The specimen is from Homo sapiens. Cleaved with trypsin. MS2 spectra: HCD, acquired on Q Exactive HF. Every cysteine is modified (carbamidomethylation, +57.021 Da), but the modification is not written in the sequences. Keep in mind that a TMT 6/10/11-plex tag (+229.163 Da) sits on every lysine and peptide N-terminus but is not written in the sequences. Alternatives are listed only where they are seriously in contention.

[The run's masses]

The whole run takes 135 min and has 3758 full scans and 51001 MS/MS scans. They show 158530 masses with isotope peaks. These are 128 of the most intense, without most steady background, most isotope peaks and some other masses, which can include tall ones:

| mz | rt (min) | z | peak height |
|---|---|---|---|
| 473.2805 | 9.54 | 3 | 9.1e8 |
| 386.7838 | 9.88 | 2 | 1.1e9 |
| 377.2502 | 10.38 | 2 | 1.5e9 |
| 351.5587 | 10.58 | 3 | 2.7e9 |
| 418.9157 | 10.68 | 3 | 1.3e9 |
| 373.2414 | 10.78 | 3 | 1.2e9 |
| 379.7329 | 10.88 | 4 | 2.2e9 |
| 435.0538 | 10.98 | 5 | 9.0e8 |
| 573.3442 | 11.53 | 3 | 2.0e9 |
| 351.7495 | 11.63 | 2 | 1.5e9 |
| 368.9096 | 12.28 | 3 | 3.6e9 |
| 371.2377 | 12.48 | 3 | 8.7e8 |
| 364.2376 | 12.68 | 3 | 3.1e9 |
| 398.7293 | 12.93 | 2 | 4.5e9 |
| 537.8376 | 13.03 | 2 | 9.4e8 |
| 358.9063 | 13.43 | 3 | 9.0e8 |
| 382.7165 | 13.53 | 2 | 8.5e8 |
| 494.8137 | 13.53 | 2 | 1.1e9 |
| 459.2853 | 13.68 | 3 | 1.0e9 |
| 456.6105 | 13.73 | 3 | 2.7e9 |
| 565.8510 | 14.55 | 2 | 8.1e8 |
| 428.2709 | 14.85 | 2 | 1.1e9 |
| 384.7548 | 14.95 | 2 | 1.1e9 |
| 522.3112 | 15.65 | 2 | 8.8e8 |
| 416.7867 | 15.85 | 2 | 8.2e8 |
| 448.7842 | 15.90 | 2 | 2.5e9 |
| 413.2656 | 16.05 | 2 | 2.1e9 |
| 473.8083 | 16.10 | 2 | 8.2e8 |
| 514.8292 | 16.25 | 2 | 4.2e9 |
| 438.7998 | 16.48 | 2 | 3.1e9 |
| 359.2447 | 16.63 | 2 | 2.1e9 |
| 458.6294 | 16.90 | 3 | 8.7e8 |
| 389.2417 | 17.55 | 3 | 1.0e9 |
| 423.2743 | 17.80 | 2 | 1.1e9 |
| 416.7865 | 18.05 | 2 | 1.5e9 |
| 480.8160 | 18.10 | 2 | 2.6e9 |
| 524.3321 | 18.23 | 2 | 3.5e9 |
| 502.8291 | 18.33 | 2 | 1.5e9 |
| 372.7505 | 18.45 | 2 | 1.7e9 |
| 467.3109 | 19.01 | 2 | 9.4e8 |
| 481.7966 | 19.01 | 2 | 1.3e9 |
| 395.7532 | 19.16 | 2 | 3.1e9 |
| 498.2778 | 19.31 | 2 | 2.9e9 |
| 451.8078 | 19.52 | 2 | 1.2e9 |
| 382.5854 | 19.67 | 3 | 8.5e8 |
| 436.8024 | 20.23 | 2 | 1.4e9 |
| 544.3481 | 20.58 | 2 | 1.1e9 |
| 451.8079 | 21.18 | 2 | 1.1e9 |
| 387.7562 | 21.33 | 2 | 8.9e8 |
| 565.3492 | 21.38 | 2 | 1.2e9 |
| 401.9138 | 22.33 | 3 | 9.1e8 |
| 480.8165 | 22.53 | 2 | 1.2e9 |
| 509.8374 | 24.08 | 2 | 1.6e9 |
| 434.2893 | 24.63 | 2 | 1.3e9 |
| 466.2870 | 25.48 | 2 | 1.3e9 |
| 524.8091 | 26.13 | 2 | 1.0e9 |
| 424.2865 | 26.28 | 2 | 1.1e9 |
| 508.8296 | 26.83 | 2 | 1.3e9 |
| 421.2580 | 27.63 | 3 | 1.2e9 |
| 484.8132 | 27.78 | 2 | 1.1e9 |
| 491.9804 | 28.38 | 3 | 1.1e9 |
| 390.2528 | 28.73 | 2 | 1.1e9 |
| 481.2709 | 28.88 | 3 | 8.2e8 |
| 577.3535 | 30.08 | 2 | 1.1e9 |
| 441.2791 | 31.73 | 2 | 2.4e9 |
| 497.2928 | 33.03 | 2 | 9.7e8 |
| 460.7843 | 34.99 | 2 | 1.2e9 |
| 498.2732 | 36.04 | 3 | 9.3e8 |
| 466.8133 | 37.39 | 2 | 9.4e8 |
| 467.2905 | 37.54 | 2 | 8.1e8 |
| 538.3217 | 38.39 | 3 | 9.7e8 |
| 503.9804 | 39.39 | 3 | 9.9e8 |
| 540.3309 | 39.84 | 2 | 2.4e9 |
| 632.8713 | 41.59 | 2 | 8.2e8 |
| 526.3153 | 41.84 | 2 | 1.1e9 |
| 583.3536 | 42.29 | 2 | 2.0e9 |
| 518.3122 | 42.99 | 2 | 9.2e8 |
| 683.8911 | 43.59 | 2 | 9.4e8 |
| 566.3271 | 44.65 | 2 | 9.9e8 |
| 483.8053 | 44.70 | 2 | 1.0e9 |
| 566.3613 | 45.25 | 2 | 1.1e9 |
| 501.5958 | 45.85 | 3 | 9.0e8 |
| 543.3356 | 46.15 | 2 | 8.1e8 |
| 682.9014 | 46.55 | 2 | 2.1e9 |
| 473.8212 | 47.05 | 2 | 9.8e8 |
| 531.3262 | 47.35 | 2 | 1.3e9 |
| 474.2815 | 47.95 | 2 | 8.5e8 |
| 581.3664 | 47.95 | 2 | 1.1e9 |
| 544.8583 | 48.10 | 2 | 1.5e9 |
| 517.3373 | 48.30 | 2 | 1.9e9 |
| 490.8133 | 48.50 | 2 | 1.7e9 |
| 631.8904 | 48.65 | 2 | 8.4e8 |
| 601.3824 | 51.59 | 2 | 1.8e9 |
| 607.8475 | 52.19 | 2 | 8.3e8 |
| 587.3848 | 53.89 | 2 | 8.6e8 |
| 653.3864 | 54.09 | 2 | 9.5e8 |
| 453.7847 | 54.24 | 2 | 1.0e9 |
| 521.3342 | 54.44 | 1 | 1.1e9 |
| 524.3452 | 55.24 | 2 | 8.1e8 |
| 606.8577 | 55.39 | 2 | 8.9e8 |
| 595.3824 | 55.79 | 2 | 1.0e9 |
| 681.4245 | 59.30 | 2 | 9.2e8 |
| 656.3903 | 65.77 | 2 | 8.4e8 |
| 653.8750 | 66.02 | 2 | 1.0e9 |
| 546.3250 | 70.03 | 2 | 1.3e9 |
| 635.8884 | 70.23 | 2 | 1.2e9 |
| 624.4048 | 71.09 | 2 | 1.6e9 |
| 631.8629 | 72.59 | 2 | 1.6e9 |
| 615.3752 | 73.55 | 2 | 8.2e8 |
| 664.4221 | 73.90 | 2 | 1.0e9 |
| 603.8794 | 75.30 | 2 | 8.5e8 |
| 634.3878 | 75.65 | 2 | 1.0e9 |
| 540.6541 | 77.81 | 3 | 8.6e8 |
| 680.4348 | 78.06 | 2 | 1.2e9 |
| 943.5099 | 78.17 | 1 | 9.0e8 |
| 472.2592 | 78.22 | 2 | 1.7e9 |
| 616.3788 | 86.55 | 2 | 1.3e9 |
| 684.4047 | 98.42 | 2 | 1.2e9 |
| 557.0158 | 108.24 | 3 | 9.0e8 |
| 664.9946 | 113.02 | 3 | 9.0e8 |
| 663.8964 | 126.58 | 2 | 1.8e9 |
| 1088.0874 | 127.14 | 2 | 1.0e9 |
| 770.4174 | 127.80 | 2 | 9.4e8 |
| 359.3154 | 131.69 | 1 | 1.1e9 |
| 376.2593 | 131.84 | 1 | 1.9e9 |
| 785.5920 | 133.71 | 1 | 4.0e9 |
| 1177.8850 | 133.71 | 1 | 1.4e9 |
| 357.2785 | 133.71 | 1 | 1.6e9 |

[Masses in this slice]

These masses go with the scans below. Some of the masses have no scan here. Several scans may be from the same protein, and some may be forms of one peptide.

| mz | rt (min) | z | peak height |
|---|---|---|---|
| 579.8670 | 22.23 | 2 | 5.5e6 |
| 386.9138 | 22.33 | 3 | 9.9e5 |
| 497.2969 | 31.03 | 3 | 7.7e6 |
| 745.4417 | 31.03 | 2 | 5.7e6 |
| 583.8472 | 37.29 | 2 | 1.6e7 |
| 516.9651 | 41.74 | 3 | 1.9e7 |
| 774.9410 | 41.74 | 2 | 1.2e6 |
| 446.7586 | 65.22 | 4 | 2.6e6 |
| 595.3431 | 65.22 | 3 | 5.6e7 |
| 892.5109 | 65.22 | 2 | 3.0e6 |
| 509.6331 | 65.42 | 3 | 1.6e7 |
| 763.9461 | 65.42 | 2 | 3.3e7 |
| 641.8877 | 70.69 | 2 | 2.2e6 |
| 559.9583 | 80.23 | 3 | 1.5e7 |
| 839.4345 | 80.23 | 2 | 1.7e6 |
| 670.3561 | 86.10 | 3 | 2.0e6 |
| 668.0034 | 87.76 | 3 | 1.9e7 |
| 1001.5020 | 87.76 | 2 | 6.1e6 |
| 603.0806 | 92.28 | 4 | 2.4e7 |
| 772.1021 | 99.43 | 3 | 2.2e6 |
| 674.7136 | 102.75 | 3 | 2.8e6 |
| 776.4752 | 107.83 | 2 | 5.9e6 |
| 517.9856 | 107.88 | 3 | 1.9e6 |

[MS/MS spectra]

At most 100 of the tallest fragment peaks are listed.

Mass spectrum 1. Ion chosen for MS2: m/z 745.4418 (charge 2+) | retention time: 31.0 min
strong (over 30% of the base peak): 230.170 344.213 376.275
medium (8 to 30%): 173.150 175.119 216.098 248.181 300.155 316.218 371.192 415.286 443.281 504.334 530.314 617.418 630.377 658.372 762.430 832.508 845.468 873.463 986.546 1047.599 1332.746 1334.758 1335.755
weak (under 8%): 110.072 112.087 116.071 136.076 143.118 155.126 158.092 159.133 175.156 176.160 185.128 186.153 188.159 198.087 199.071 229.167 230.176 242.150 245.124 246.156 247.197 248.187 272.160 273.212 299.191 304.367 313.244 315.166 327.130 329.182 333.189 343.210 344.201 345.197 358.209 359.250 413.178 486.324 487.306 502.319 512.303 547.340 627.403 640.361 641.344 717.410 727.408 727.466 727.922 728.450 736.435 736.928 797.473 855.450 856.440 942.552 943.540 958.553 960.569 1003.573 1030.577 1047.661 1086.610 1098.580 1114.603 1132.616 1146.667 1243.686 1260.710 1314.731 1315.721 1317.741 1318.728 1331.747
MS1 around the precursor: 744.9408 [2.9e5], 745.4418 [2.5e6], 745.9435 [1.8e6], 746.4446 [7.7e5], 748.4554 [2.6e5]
Fragment ions: whole tag = 230.170 | b1 = 344.213 | y1 = 376.275 | b2 = 443.281 | y2 = 504.334 | b6 = 873.463 | a2 = 415.286 | y7 = 1047.599 | b4 = 658.372 | y5 = 832.508 | b3 = 530.314 | a1 = 316.218 | y3 = 617.418 | b7 = 986.546 | a4 = 630.377 | a6 = 845.468 | internal-SQ = 216.098 | b8 = 1114.603 | precursor-NH3++ = 736.928 | b6-H2O = 855.450 | y6 = 960.569 | b3-H2O = 512.303 | y2-NH3 = 487.306 | y8 = 1146.667 | a3 = 502.319 | y2-H2O = 486.324 | b4-H2O = 640.361 | y6-NH3 = 943.540 | a7 = 958.553 | y4-NH3 = 728.450 | a8 = 1086.610 | internal-QL = 242.150 | internal-SQ-H2O = 198.087 | precursor-H2O++ = 736.435 | y6-H2O = 942.552 | internal-VSQ = 315.166 | b4-NH3 = 641.344 | internal-SQL = 329.182 | y7-NH3 = 1030.577 | b6-NH3 = 856.440 | y4-H2O = 727.466 | y1-NH3 = 359.250
Ranked matches:
- NVSQSQLQK, 99%
From: Poly(A) RNA polymerase, mitochondrial (MTPAP, Q9NVV4)

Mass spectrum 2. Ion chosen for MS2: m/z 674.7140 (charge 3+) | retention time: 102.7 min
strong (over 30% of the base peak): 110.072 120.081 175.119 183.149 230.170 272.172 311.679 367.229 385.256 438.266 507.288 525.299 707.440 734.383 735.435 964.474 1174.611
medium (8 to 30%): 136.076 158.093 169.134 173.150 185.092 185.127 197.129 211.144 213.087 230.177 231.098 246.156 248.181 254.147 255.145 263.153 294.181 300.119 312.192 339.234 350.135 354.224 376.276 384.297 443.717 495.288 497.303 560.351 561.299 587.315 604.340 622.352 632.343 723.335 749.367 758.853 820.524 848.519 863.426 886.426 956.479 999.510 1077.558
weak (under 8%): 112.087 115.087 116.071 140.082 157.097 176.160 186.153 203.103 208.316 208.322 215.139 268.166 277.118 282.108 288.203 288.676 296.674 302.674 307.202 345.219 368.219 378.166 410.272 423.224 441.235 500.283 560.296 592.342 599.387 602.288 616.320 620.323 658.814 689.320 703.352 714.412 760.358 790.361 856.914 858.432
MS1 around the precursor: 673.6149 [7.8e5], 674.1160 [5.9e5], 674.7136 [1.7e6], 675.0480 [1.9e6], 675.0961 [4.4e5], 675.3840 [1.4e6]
Fragment ions: internal-PI-CO = 183.149 | b3 = 525.299 | b5 = 735.435 | whole tag = 230.170 | y3 = 385.256 | b4++ = 311.679 | y8 = 964.474 | b3-H2O = 507.288 | b1 = 367.229 | b2 = 438.266 | y1 = 175.119 | a5 = 707.440 | y2 = 272.172 | y10 = 1174.611 | immonium H = 110.072 | immonium F = 120.081 | y6 = 734.383 | y2-NH3 = 255.145 | b6 = 848.519 | internal-PI = 211.144 | b3++ = 263.153 | a6 = 820.524 | internal-TE = 231.098 | y7 = 863.426 | b3-H2O++ = 254.147 | y9 = 1077.558 | y5 = 587.315 | internal-PIT-H2O = 294.181 | internal-IT-H2O = 197.129 | y1-NH3 = 158.093 | internal-PIT = 312.192 | a3 = 497.303 | a1 = 339.234 | internal-FSD = 350.135 | internal-TE-H2O = 213.087 | internal-SP = 185.092 | b4 = 622.352 | b4-H2O = 604.340 | b5++ = 368.219 | b4-H2O++ = 302.674 | internal-IT = 215.139 | internal-TE-CO = 203.103 | a2 = 410.272 | y4 = 500.283 | internal-PITE = 441.235 | immonium R-NH3 = 112.087 | internal-EF = 277.118 | internal-SP-CO = 157.097 | internal-TEF = 378.166
Ranked matches:
- HASPILPITEFSDIPR, 99%
From: Lamina-associated polypeptide 2, isoforms beta/gamma (TMPO, P42167)

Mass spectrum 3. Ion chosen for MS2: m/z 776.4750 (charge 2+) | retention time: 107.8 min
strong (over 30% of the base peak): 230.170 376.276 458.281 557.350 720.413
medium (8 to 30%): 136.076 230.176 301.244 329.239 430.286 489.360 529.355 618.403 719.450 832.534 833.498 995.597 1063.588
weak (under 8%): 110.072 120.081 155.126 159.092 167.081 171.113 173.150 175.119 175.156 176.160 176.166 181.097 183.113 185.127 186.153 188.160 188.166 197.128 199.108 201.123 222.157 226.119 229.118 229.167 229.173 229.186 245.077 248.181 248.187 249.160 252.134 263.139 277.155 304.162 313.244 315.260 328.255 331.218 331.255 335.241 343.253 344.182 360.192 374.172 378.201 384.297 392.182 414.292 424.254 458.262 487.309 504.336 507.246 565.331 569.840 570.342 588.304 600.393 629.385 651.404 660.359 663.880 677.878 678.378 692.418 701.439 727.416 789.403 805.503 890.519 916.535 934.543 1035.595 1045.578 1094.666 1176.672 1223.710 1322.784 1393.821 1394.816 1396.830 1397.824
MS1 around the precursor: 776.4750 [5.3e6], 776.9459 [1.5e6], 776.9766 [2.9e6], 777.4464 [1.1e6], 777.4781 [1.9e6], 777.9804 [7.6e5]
Fragment ions: whole tag = 230.170 | b2 = 458.281 | b3 = 557.350 | y1 = 376.276 | b4 = 720.413 | b1 = 329.239 | a1 = 301.244 | y2 = 489.360 | y4 = 719.450 | a2 = 430.286 | y6 = 995.597 | b5 = 833.498 | y3 = 618.403 | a3 = 529.355 | y5 = 832.534 | immonium Y = 136.076 | b7 = 1063.588 | a4 = 692.418 | b6 = 934.543 | y7 = 1094.666 | b7-H2O = 1045.578 | y8 = 1223.710 | b6-H2O = 916.535 | internal-EV-CO = 201.123 | y3-H2O = 600.393 | internal-EV = 229.118 | a5 = 805.503 | b8 = 1176.672 | internal-YLT-H2O = 360.192 | internal-EVY = 392.182 | internal-VY = 263.139 | internal-YL = 277.155 | internal-YL-CO = 249.160 | internal-YLT = 378.201 | internal-EVY-H2O = 374.172 | internal-LTE = 344.182 | y4-H2O = 701.439 | internal-YLTE = 507.246 | a7 = 1035.595
Ranked matches:
- VEVYLTELK, 99%
From: Ubiquitin carboxyl-terminal hydrolase 15 (USP15, Q9Y4E8)

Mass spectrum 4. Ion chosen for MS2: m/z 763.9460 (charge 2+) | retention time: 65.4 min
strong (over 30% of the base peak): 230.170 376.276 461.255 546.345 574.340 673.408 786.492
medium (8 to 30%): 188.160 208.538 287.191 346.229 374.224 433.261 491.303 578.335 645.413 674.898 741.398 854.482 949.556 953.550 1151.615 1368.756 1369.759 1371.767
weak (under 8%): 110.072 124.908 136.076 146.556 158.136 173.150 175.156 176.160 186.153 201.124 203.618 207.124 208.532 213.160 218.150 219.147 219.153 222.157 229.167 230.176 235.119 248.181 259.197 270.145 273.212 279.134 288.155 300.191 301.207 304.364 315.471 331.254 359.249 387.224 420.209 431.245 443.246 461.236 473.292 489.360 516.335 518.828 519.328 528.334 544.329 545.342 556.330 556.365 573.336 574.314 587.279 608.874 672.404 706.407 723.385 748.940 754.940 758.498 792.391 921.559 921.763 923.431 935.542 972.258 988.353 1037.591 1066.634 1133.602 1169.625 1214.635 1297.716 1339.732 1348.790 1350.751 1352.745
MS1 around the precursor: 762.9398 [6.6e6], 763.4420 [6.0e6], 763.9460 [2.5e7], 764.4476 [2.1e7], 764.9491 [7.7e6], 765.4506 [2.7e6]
Fragment ions: whole tag = 230.170 | b4 = 574.340 | b5 = 673.408 | y1 = 376.276 | b3 = 461.255 | b6 = 786.492 | a4 = 546.345 | y3 = 578.335 | y4 = 741.398 | y5 = 854.482 | a5 = 645.413 | b1 = 287.191 | b2 = 374.224 | a3 = 433.261 | b7 = 949.556 | b9 = 1151.615 | a2 = 346.229 | y6 = 953.550 | y2 = 491.303 | b4-H2O = 556.330 | a1 = 259.197 | b3-H2O = 443.246 | a7 = 921.559 | a6 = 758.498 | immonium Y = 136.076 | internal-SSL-H2O = 270.145 | y1-NH3 = 359.249 | internal-LV = 213.160 | precursor-H2O++ = 754.940 | internal-SLV = 300.191 | y7 = 1066.634 | internal-SSL = 288.155 | b9-H2O = 1133.602 | y6-H2O = 935.542 | y2-H2O = 473.292 | internal-SL = 201.124 | y4-H2O = 723.385 | internal-SSLV = 387.224
Ranked matches:
- GSSLVLYSDK, 99%
From: Sphingosine-1-phosphate lyase 1 (SGPL1, O95470)

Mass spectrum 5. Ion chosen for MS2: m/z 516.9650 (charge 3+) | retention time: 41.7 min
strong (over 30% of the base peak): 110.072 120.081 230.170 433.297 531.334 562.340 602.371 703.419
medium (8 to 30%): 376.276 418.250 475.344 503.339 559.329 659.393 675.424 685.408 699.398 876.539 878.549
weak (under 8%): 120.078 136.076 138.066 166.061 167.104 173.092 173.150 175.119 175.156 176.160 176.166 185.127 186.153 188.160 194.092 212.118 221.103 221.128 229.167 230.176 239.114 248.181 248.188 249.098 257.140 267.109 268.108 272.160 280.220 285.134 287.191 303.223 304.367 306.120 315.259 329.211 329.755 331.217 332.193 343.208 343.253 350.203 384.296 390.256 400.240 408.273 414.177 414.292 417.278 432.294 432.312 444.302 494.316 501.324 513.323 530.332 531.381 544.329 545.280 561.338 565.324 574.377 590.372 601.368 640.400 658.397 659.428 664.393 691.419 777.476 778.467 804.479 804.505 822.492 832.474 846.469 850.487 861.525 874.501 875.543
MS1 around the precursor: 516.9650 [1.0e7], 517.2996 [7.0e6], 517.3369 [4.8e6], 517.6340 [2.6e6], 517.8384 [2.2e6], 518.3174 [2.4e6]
Fragment ions: immonium H = 110.072 | y2 = 433.297 | immonium F = 120.081 | b4 = 602.371 | y3 = 562.340 | whole tag = 230.170 | b5 = 703.419 | b3 = 531.334 | b5-H2O = 685.408 | b2 = 418.250 | y1 = 376.276 | a3 = 503.339 | y4 = 699.398 | a5 = 675.424 | a6 = 822.492 | internal-HE = 267.109 | b6 = 850.487 | y3-H2O = 544.329 | b1 = 331.217 | b6-H2O = 832.474 | internal-HE-CO = 239.114 | y4++ = 350.203 | internal-FH = 285.134 | internal-LA = 185.127 | a4 = 574.377 | internal-HE-H2O = 249.098 | b3-H2O = 513.323 | b2-H2O = 400.240 | a1 = 303.223 | y5 = 846.469 | internal-FH-CO = 257.140 | a2 = 390.256 | internal-AT = 173.092 | internal-FHE = 414.177 | internal-SLA = 272.160
Ranked matches:
- TSLATFHEGK, 99%
From: WD repeat and FYVE domain-containing protein 1 (WDFY1, Q8IWB7)

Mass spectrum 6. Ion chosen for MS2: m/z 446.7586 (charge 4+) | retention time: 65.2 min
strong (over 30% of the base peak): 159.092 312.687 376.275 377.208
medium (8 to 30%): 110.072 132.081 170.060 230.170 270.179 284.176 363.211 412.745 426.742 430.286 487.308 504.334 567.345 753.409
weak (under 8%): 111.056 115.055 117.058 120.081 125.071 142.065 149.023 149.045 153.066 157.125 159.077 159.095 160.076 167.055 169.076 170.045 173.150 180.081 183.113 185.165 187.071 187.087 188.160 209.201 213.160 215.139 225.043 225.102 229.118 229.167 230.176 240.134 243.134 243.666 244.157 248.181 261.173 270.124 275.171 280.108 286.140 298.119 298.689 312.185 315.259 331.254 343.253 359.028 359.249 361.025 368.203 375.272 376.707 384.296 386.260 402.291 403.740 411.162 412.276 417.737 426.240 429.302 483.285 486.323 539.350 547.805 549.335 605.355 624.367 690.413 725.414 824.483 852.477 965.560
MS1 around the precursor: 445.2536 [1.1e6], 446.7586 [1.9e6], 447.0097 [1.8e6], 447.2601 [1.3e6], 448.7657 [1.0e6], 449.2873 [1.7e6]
Fragment ions: b5++ = 377.208 | immonium W = 159.092 | y1 = 376.275 | b4++ = 312.687 | b6++ = 426.742 | b3++ = 284.176 | y2-NH3 = 487.308 | whole tag = 230.170 | b5 = 753.409 | y2 = 504.334 | b2 = 430.286 | immonium H = 110.072 | b3 = 567.345 | b1 = 343.253 | b4 = 624.367 | b6 = 852.477 | internal-GE = 187.071 | a5 = 725.414 | a1 = 315.259 | a3 = 539.350 | internal-GEV = 286.140 | b3-H2O++ = 275.171 | internal-VL-CO = 185.165 | a6 = 824.483 | y2-NH3++ = 244.157 | internal-EV = 229.118 | b7++ = 483.285 | b3-H2O = 549.335 | y2-H2O = 486.323 | y1-NH3 = 359.249 | b6-H2O++ = 417.737 | b2-H2O = 412.276 | b5-H2O++ = 368.203 | internal-LE = 243.134 | y3 = 690.413 | internal-GE-CO = 159.077 | a2 = 402.291 | internal-VL = 213.160 | b7 = 965.560 | internal-SHGE = 411.162 | b8++ = 547.805 | internal-LE-CO = 215.139
Ranked matches:
- ISHGEVLEWQK, 99%
From: Serrate RNA effector molecule homolog (SRRT, Q9BXP5)

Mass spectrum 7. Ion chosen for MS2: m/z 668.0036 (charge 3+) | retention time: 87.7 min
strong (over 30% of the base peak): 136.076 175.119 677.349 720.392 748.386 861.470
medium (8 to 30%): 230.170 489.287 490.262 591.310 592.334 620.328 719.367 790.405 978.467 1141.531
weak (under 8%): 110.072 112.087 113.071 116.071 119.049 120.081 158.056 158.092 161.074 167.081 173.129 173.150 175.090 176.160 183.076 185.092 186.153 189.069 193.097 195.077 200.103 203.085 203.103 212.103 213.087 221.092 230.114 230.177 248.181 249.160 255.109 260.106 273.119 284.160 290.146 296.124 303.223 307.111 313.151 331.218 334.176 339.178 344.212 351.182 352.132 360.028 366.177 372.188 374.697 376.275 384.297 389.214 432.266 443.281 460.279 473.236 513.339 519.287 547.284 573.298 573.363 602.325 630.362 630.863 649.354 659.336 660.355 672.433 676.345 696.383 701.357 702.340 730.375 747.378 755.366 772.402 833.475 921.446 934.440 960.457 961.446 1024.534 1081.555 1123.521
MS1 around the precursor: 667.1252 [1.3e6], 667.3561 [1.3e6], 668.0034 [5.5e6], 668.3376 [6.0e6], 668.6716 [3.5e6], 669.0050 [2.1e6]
Fragment ions: b6 = 748.386 | b5 = 677.349 | immonium Y = 136.076 | y1 = 175.119 | a6 = 720.392 | b7 = 861.470 | y9 = 978.467 | b4 = 620.328 | b3 = 489.287 | y7 = 790.405 | whole tag = 230.170 | y5 = 591.310 | y10 = 1141.531 | y6 = 719.367 | y4 = 490.262 | a4 = 592.334 | a7 = 833.475 | b1 = 331.218 | y2-NH3 = 273.119 | y8 = 921.446 | b9 = 1081.555 | internal-YG = 221.092 | y2 = 290.146 | y1-NH3 = 158.092 | b2 = 432.266 | internal-AQ = 200.103 | y6-NH3 = 702.340 | internal-QT = 230.114 | a5 = 649.354 | internal-GM = 189.069 | internal-TT-H2O = 185.092 | y3 = 389.214 | internal-QT-H2O = 212.103 | b8 = 1024.534 | internal-GM-CO = 161.074 | internal-YGM = 352.132 | y3-NH3 = 372.188 | y6-H2O = 701.357 | immonium R-NH3 = 112.087 | internal-MGA = 260.106 | y9-H2O = 960.457 | internal-YG-CO = 193.097 | internal-MA-CO = 175.090 | a1 = 303.223 | internal-IYG = 334.176 | y7-H2O = 772.402 | y9-NH3 = 961.446 | b6-H2O = 730.375 | internal-MA = 203.085 | y6-H2O++ = 351.182 | y4-NH3 = 473.236 | y5-H2O = 573.298 | b5-H2O = 659.336 | y10-H2O = 1123.521 | internal-TT = 203.103
Ranked matches:
- TTGMGAIYGMAQTTVDR, 99%
From: Sphingosine-1-phosphate lyase 1 (SGPL1, O95470)

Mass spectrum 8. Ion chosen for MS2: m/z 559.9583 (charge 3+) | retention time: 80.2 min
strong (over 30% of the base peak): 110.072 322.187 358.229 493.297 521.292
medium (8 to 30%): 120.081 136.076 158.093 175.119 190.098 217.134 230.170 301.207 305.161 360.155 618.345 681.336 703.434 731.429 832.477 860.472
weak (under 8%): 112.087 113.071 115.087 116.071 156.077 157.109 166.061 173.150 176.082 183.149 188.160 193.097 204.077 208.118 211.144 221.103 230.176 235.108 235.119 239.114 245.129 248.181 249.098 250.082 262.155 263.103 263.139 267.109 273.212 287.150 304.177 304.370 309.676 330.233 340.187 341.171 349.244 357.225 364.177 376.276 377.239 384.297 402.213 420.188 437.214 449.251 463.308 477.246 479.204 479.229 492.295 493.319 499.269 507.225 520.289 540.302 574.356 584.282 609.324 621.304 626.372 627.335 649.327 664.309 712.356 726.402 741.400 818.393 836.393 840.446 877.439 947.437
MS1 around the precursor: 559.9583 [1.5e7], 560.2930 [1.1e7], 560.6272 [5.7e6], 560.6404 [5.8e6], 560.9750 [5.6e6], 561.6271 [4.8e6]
Fragment ions: b3 = 521.292 | y2 = 322.187 | immonium H = 110.072 | a3 = 493.297 | b2 = 358.229 | y5 = 681.336 | y1 = 175.119 | b5 = 731.429 | whole tag = 230.170 | immonium F = 120.081 | internal-PFD = 360.155 | a5 = 703.434 | b6 = 860.472 | internal-PF-CO = 217.134 | immonium Y = 136.076 | y2-NH3 = 305.161 | b1 = 301.207 | a6 = 832.477 | y1-NH3 = 158.093 | b4 = 618.345 | internal-EH-H2O = 249.098 | internal-PF = 245.129 | internal-EH = 267.109 | a1 = 273.212 | y4 = 584.282 | y3 = 437.214 | y6 = 818.393 | internal-FD-CO = 235.108 | internal-PL-CO = 183.149 | internal-HP = 235.119 | internal-FD = 263.103 | internal-PL = 211.144 | y5-NH3 = 664.309 | immonium R-NH3 = 112.087 | a2 = 330.233 | y7 = 947.437 | y3-NH3 = 420.188 | internal-PLE = 340.187 | b7++ = 499.269 | y1-H2O = 157.109 | internal-PFDF = 507.225 | y5++ = 341.171 | internal-PLEH = 477.246 | internal-EH-CO = 239.114 | y2-H2O = 304.177
Ranked matches:
- AGYPLEHPFDFR, 99%
From: Sphingosine-1-phosphate lyase 1 (SGPL1, O95470)

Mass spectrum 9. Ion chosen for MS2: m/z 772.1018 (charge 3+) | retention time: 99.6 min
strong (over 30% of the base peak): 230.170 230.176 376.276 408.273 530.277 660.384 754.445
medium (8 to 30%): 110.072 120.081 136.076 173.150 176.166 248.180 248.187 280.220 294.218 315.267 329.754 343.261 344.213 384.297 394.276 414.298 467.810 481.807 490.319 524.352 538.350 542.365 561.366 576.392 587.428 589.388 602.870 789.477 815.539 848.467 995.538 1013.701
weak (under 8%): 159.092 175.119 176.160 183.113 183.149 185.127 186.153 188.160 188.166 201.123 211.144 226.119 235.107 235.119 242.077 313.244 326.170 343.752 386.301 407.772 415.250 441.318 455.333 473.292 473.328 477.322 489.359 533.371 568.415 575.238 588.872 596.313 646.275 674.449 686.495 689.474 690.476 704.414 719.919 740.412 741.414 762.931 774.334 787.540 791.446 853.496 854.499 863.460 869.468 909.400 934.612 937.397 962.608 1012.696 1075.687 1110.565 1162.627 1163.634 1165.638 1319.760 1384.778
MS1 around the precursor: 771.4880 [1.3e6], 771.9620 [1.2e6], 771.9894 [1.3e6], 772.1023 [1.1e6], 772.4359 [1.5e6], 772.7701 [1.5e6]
Fragment ions: whole tag = 230.170 | b7++ = 660.384 | y1 = 376.276 | b3++ = 408.273 | b4++ = 481.807 | immonium F = 120.081 | y2 = 490.319 | y3 = 589.388 | y6 = 848.467 | b5++ = 538.350 | b3 = 815.539 | b6++ = 602.870 | b1 = 587.428 | y7 = 995.538 | b1++ = 294.218 | y4 = 704.414 | b4 = 962.608 | b2++ = 343.752 | b7 = 1319.760 | y5 = 791.446 | y2-NH3 = 473.292 | a4 = 934.612 | b11++ = 863.460 | y8 = 1110.565 | b2 = 686.495 | b5 = 1075.687 | a3 = 787.540
Ranked matches:
- KVEFLEDFGSDVNK, 99%
From: Pre-mRNA-processing factor 39 (PRPF39, Q86UA1)

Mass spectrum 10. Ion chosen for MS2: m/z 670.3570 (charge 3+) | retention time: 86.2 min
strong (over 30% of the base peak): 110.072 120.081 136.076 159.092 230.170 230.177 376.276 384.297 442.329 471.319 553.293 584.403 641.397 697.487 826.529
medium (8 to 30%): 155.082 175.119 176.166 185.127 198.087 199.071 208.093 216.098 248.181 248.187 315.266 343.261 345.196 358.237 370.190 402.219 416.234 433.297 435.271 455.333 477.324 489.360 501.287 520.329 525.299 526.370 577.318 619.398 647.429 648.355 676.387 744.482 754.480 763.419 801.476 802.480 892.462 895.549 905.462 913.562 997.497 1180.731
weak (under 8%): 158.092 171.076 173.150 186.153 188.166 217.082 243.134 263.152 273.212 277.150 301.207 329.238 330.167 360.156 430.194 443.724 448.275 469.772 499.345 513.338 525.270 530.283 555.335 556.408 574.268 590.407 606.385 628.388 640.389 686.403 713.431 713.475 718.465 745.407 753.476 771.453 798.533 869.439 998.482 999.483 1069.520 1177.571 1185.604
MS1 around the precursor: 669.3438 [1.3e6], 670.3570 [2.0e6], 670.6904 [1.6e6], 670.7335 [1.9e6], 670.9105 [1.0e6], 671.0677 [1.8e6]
Fragment ions: immonium H = 110.072 | whole tag = 230.170 | immonium W = 159.092 | b3 = 553.293 | y1 = 376.276 | immonium Y = 136.076 | immonium F = 120.081 | y5 = 744.482 | b2 = 416.234 | a3 = 525.299 | y2 = 477.324 | y4 = 647.429 | b4++ = 370.190 | b1 = 345.196 | b3++ = 277.150 | y3 = 590.407 | b5++ = 443.724
Ranked matches:
- DAHWFYDTPGITK, 99%
From: Nitric oxide-associated protein 1 (NOA1, Q8NC60)

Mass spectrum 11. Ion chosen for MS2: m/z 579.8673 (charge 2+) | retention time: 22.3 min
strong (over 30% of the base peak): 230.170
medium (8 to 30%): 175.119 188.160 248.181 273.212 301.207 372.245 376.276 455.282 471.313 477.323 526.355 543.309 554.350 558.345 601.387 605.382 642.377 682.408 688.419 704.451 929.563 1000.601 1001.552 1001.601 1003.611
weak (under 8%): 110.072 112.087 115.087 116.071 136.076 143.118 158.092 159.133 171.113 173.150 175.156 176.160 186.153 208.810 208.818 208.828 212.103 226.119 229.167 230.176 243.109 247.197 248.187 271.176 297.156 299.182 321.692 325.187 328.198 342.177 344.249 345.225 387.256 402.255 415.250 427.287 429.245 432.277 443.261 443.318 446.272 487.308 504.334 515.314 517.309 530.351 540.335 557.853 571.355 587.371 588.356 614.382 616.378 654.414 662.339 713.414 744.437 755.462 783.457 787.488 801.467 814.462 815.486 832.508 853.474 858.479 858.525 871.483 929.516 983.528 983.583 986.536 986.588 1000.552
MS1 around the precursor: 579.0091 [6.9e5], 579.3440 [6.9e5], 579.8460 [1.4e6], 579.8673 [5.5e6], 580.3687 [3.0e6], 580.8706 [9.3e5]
Fragment ions: whole tag = 230.170 | y1 = 376.276 | b1 = 301.207 | y3 = 601.387 | b2 = 372.245 | y4 = 688.419 | b3 = 471.313 | a1 = 273.212 | b4 = 558.345 | a2 = 344.249 | a3 = 443.318 | b6 = 783.457 | y5 = 787.488 | y6 = 858.525 | y2 = 504.334 | a6 = 755.462 | precursor-NH3++ = 571.355 | a4 = 530.351 | b4-H2O = 540.335 | y2-NH3 = 487.308
Ranked matches:
- AAVSPQK, 99%
From: Breast cancer metastasis-suppressor 1 (BRMS1, Q9HCU9)

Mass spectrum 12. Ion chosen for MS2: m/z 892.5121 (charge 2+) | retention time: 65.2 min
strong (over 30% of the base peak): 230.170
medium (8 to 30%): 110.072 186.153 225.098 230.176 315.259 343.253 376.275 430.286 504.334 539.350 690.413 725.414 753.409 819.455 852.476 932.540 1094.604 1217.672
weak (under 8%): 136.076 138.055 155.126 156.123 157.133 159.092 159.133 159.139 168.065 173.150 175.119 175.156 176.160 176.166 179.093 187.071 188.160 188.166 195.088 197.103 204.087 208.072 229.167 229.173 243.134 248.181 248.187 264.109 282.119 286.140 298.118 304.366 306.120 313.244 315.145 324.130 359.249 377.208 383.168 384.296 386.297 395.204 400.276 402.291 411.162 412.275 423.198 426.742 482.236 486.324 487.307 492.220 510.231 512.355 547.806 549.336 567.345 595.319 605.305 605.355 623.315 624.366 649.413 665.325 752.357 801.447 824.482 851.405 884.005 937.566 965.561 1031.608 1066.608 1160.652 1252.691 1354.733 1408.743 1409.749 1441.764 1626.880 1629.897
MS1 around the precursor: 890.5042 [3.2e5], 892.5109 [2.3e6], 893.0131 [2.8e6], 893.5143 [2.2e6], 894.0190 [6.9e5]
Same neutral mass as scan 6, in a different charge state and at about the same time. Shared peaks include that scan's b5++, b6, b6++, b7, b8++, y1, y2 and y3.
Fragment ions: whole tag = 230.170 | y1 = 376.275 | b5 = 753.409 | b1 = 343.253 | a1 = 315.259 | y3 = 690.413 | b2 = 430.286 | b6 = 852.476 | y2 = 504.334 | b8 = 1094.604 | a5 = 725.414 | y4 = 819.455 | internal-SH = 225.098 | y8 = 1217.672 | a3 = 539.350 | immonium H = 110.072 | y5 = 932.540 | b3 = 567.345 | b4 = 624.366 | b7 = 965.561 | a6 = 824.482 | internal-SHGE = 411.162 | b5++ = 377.208 | y2-NH3 = 487.307 | a2 = 402.291 | y10 = 1441.764 | internal-HG = 195.088 | y6 = 1031.608 | b6++ = 426.742 | immonium W = 159.092 | internal-SHG = 282.119 | b2-H2O = 412.275 | internal-HGEV = 423.198 | a8 = 1066.608 | y4-H2O = 801.447 | a7 = 937.566 | b3-H2O = 549.336 | internal-GEV = 286.140 | y2-H2O = 486.324 | internal-HGE-H2O = 306.120 | y9 = 1354.733 | internal-HGE = 324.130 | internal-SH-CO = 197.103 | b10 isotope = 1409.749 | y7 = 1160.652 | internal-GE = 187.071 | internal-SHG-H2O = 264.109 | internal-LE = 243.134 | internal-WQ = 315.145 | y1-NH3 = 359.249 | b8++ = 547.806 | b10 = 1408.743
Ranked matches:
- ISHGEVLEWQK, 99%
From: Serrate RNA effector molecule homolog (SRRT, Q9BXP5)

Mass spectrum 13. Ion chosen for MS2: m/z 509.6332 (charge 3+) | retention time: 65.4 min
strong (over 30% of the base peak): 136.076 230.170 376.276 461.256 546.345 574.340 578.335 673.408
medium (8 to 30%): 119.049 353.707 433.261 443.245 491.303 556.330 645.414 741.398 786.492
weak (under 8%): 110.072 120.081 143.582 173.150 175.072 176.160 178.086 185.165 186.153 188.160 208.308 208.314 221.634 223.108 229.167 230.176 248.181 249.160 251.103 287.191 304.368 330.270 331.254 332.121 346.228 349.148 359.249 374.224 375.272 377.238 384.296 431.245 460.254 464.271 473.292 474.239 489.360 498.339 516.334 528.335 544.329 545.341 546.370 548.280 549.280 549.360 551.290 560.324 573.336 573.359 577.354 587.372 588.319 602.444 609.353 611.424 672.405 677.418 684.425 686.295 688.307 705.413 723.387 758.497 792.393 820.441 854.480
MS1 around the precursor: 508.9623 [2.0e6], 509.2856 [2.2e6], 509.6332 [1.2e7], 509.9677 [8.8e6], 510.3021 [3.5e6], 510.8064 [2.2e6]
Same neutral mass as scan 4, in a different charge state and at about the same time. The peaks in common include that scan's b4, b5, b6, y1, y2, y3, y4 and y5.
Fragment ions: b4 = 574.340 | immonium Y = 136.076 | b5 = 673.408 | y1 = 376.276 | b3 = 461.256 | y3 = 578.335 | whole tag = 230.170 | a4 = 546.345 | y2 = 491.303 | y4 = 741.398 | a5 = 645.414 | a3 = 433.261 | b6 = 786.492 | b4-H2O = 556.330 | b3-H2O = 443.245 | b2 = 374.224 | internal-YS-CO = 223.108 | y5 = 854.480 | y4-H2O = 723.387 | a2 = 346.228 | b1 = 287.191 | y3-H2O = 560.324 | a6 = 758.497 | y1-NH3 = 359.249 | internal-YS = 251.103 | y2-H2O = 473.292 | internal-SS = 175.072
Ranked matches:
- GSSLVLYSDK, 99%
From: Sphingosine-1-phosphate lyase 1 (SGPL1, O95470)

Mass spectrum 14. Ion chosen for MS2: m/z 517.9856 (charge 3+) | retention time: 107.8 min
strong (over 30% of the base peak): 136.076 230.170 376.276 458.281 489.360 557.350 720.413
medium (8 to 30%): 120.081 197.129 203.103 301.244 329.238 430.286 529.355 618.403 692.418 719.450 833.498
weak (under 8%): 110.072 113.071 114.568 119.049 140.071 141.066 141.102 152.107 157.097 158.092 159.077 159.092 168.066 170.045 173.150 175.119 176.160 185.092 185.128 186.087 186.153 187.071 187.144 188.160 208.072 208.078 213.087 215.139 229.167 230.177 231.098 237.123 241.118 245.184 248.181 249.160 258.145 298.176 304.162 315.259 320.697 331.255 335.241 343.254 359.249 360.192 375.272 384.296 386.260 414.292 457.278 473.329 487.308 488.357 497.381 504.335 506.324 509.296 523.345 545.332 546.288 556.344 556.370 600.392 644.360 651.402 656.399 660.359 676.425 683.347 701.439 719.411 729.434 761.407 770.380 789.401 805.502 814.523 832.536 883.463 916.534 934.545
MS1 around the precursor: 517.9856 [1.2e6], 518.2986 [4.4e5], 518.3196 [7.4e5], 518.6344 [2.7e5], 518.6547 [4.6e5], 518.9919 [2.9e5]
The same neutral mass as scan 3, at another charge and at about the same time. Recurring here: that scan's b4, b5, b6, y1, y2, y3, y4 and y5.
Fragment ions: b3 = 557.350 | b2 = 458.281 | y1 = 376.276 | b4 = 720.413 | immonium Y = 136.076 | y2 = 489.360 | whole tag = 230.170 | a3 = 529.355 | y3 = 618.403 | a4 = 692.418 | b1 = 329.238 | y4 = 719.450 | internal-TE-CO = 203.103 | a2 = 430.286 | internal-LT-H2O = 197.129 | b5 = 833.498 | a1 = 301.244 | b6-H2O = 916.534 | y3-H2O = 600.392 | internal-TE = 231.098 | internal-LT = 215.139 | internal-TE-H2O = 213.087 | y5 = 832.536 | a5 = 805.502 | y5-H2O = 814.523 | y4-H2O = 701.439 | internal-LT-CO = 187.144 | y1-NH3 = 359.249 | b6 = 934.545 | y2++ = 245.184
Ranked matches:
- VEVYLTELK, 99%
From: Ubiquitin carboxyl-terminal hydrolase 15 (USP15, Q9Y4E8)

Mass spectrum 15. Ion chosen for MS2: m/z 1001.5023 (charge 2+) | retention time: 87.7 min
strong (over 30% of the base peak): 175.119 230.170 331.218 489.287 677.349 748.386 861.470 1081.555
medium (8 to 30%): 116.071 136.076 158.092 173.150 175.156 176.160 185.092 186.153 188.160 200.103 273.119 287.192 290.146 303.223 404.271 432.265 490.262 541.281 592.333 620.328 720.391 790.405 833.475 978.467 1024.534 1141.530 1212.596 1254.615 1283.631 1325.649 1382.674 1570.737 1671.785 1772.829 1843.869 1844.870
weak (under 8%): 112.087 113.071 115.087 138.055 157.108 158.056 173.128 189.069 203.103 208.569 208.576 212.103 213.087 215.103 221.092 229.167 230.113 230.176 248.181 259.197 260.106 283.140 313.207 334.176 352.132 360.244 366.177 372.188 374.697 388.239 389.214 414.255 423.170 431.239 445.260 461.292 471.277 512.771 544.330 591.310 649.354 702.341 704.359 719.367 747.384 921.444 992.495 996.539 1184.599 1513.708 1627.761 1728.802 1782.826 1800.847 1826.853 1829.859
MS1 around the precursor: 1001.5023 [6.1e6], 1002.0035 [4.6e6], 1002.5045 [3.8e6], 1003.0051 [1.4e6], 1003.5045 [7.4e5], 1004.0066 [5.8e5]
Same neutral mass as scan 7, in a different charge state and at about the same time. The peaks in common include that scan's y3, y4, y5, y6, y7, y8, y9 and y10.
Fragment ions: y1 = 175.119 | whole tag = 230.170 | b6 = 748.386 | b7 = 861.470 | b5 = 677.349 | b3 = 489.287 | b1 = 331.218 | b9 = 1081.555 | a6 = 720.391 | a1 = 303.223 | b4 = 620.328 | y10 = 1141.530 | b2 = 432.265 | a4 = 592.333 | y13 = 1382.674 | b8 = 1024.534 | y9 = 978.467 | y2-NH3 = 273.119 | b10 = 1212.596 | immonium Y = 136.076 | y15 = 1570.737 | a7 = 833.475 | y1-NH3 = 158.092 | a2 = 404.271 | y16 = 1671.785 | y11 = 1254.615 | y4 = 490.262 | y2 = 290.146 | internal-TT-H2O = 185.092 | y12 = 1325.649 | b11 = 1283.631 | internal-AQ = 200.103 | y7 = 790.405 | internal-YGM = 352.132 | internal-GM = 189.069 | immonium R-NH3 = 112.087 | y5 = 591.310 | a3 = 461.292 | y8 = 921.444 | y3 = 389.214 | y14 = 1513.708 | internal-QT-H2O = 212.103 | b2-H2O = 414.255 | y1-H2O = 157.108 | internal-YGMA = 423.170 | y3-NH3 = 372.188 | a5 = 649.354 | precursor-H2O++ = 992.495 | b3-H2O = 471.277 | a8 = 996.539 | internal-MGA = 260.106 | internal-YG = 221.092 | y6 = 719.367 | internal-IYG = 334.176 | a10 = 1184.599 | internal-VD = 215.103 | y6-NH3 = 702.341 | internal-QT = 230.113 | internal-TT = 203.103
Ranked matches:
- TTGMGAIYGMAQTTVDR, 99%
From: Sphingosine-1-phosphate lyase 1 (SGPL1, O95470)

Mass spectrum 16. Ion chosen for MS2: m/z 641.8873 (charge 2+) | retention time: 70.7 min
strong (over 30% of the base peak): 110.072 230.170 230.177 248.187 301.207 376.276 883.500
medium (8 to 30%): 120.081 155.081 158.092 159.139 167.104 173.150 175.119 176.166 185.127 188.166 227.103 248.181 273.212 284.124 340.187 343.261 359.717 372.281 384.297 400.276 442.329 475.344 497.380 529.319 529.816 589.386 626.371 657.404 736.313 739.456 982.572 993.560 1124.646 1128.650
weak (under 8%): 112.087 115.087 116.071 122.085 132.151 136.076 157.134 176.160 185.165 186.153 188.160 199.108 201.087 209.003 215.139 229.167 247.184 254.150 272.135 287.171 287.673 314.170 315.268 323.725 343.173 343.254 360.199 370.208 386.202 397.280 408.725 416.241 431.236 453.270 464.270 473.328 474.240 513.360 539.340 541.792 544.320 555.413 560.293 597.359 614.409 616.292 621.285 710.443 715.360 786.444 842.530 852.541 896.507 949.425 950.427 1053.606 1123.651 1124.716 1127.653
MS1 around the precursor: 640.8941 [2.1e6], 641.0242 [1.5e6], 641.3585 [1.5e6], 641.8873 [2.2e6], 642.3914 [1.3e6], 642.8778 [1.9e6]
Fragment ions: whole tag = 230.170 | b1 = 301.207 | y9 = 883.500 | b2 = 400.276 | b4 = 626.371 | a1 = 273.212 | y1 = 175.119 | b5 = 739.456 | internal-PEI = 340.187 | y7 = 657.404 | y1-NH3 = 158.092 | a2 = 372.281 | y10 = 982.572 | internal-PEIL = 453.270 | y6 = 544.320 | b6 = 852.541 | y5 = 431.236 | y8 = 786.444 | y4 = 360.199 | y3-NH3 = 272.135 | y4-NH3 = 343.173 | immonium R-NH3 = 112.087
Ranked matches:
- AVPEILAAGGR, 99%
From: eIF-2-alpha kinase GCN2 (EIF2AK4, Q9P2K8)

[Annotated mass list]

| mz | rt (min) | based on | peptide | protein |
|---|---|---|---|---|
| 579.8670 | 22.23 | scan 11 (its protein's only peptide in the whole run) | AAVSPQK | BRMS1 (rests on one peptide) |
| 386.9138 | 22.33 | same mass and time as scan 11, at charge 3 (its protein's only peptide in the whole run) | AAVSPQK | BRMS1 (rests on one peptide) |
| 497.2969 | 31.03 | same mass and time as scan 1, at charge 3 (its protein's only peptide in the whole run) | NVSQSQLQK | MTPAP (rests on one peptide) |
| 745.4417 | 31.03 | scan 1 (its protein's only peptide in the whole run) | NVSQSQLQK | MTPAP (rests on one peptide) |
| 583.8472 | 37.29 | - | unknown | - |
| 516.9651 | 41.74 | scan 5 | TSLATFHEGK | WDFY1 |
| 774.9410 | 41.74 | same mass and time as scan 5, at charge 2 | TSLATFHEGK | WDFY1 |
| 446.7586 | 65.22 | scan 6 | ISHGEVLEWQK | SRRT |
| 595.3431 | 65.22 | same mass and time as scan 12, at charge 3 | ISHGEVLEWQK | SRRT |
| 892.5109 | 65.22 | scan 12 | ISHGEVLEWQK | SRRT |
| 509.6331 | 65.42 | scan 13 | GSSLVLYSDK | SGPL1 |
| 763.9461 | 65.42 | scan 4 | GSSLVLYSDK | SGPL1 |
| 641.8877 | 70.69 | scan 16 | AVPEILAAGGR | EIF2AK4 |
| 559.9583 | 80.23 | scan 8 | AGYPLEHPFDFR | SGPL1 |
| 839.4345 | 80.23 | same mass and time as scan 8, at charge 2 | AGYPLEHPFDFR | SGPL1 |
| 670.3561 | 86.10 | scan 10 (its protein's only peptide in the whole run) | DAHWFYDTPGITK | NOA1 (rests on one peptide) |
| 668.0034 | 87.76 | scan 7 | TTGMGAIYGMAQTTVDR | SGPL1 |
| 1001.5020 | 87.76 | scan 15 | TTGMGAIYGMAQTTVDR | SGPL1 |
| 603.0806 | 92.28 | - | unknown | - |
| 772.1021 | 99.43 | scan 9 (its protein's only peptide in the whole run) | KVEFLEDFGSDVNK | PRPF39 (rests on one peptide) |
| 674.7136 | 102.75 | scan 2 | HASPILPITEFSDIPR | TMPO |
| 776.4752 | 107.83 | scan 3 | VEVYLTELK | USP15 |
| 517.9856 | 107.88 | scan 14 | VEVYLTELK | USP15 |

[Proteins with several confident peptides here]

- Scans 4, 7, 8, 13 and 15: 3 peptides of Sphingosine-1-phosphate lyase 1 (SGPL1, O95470). These scans cover residues 329-340, 360-369 and 519-535 of its 568 residues.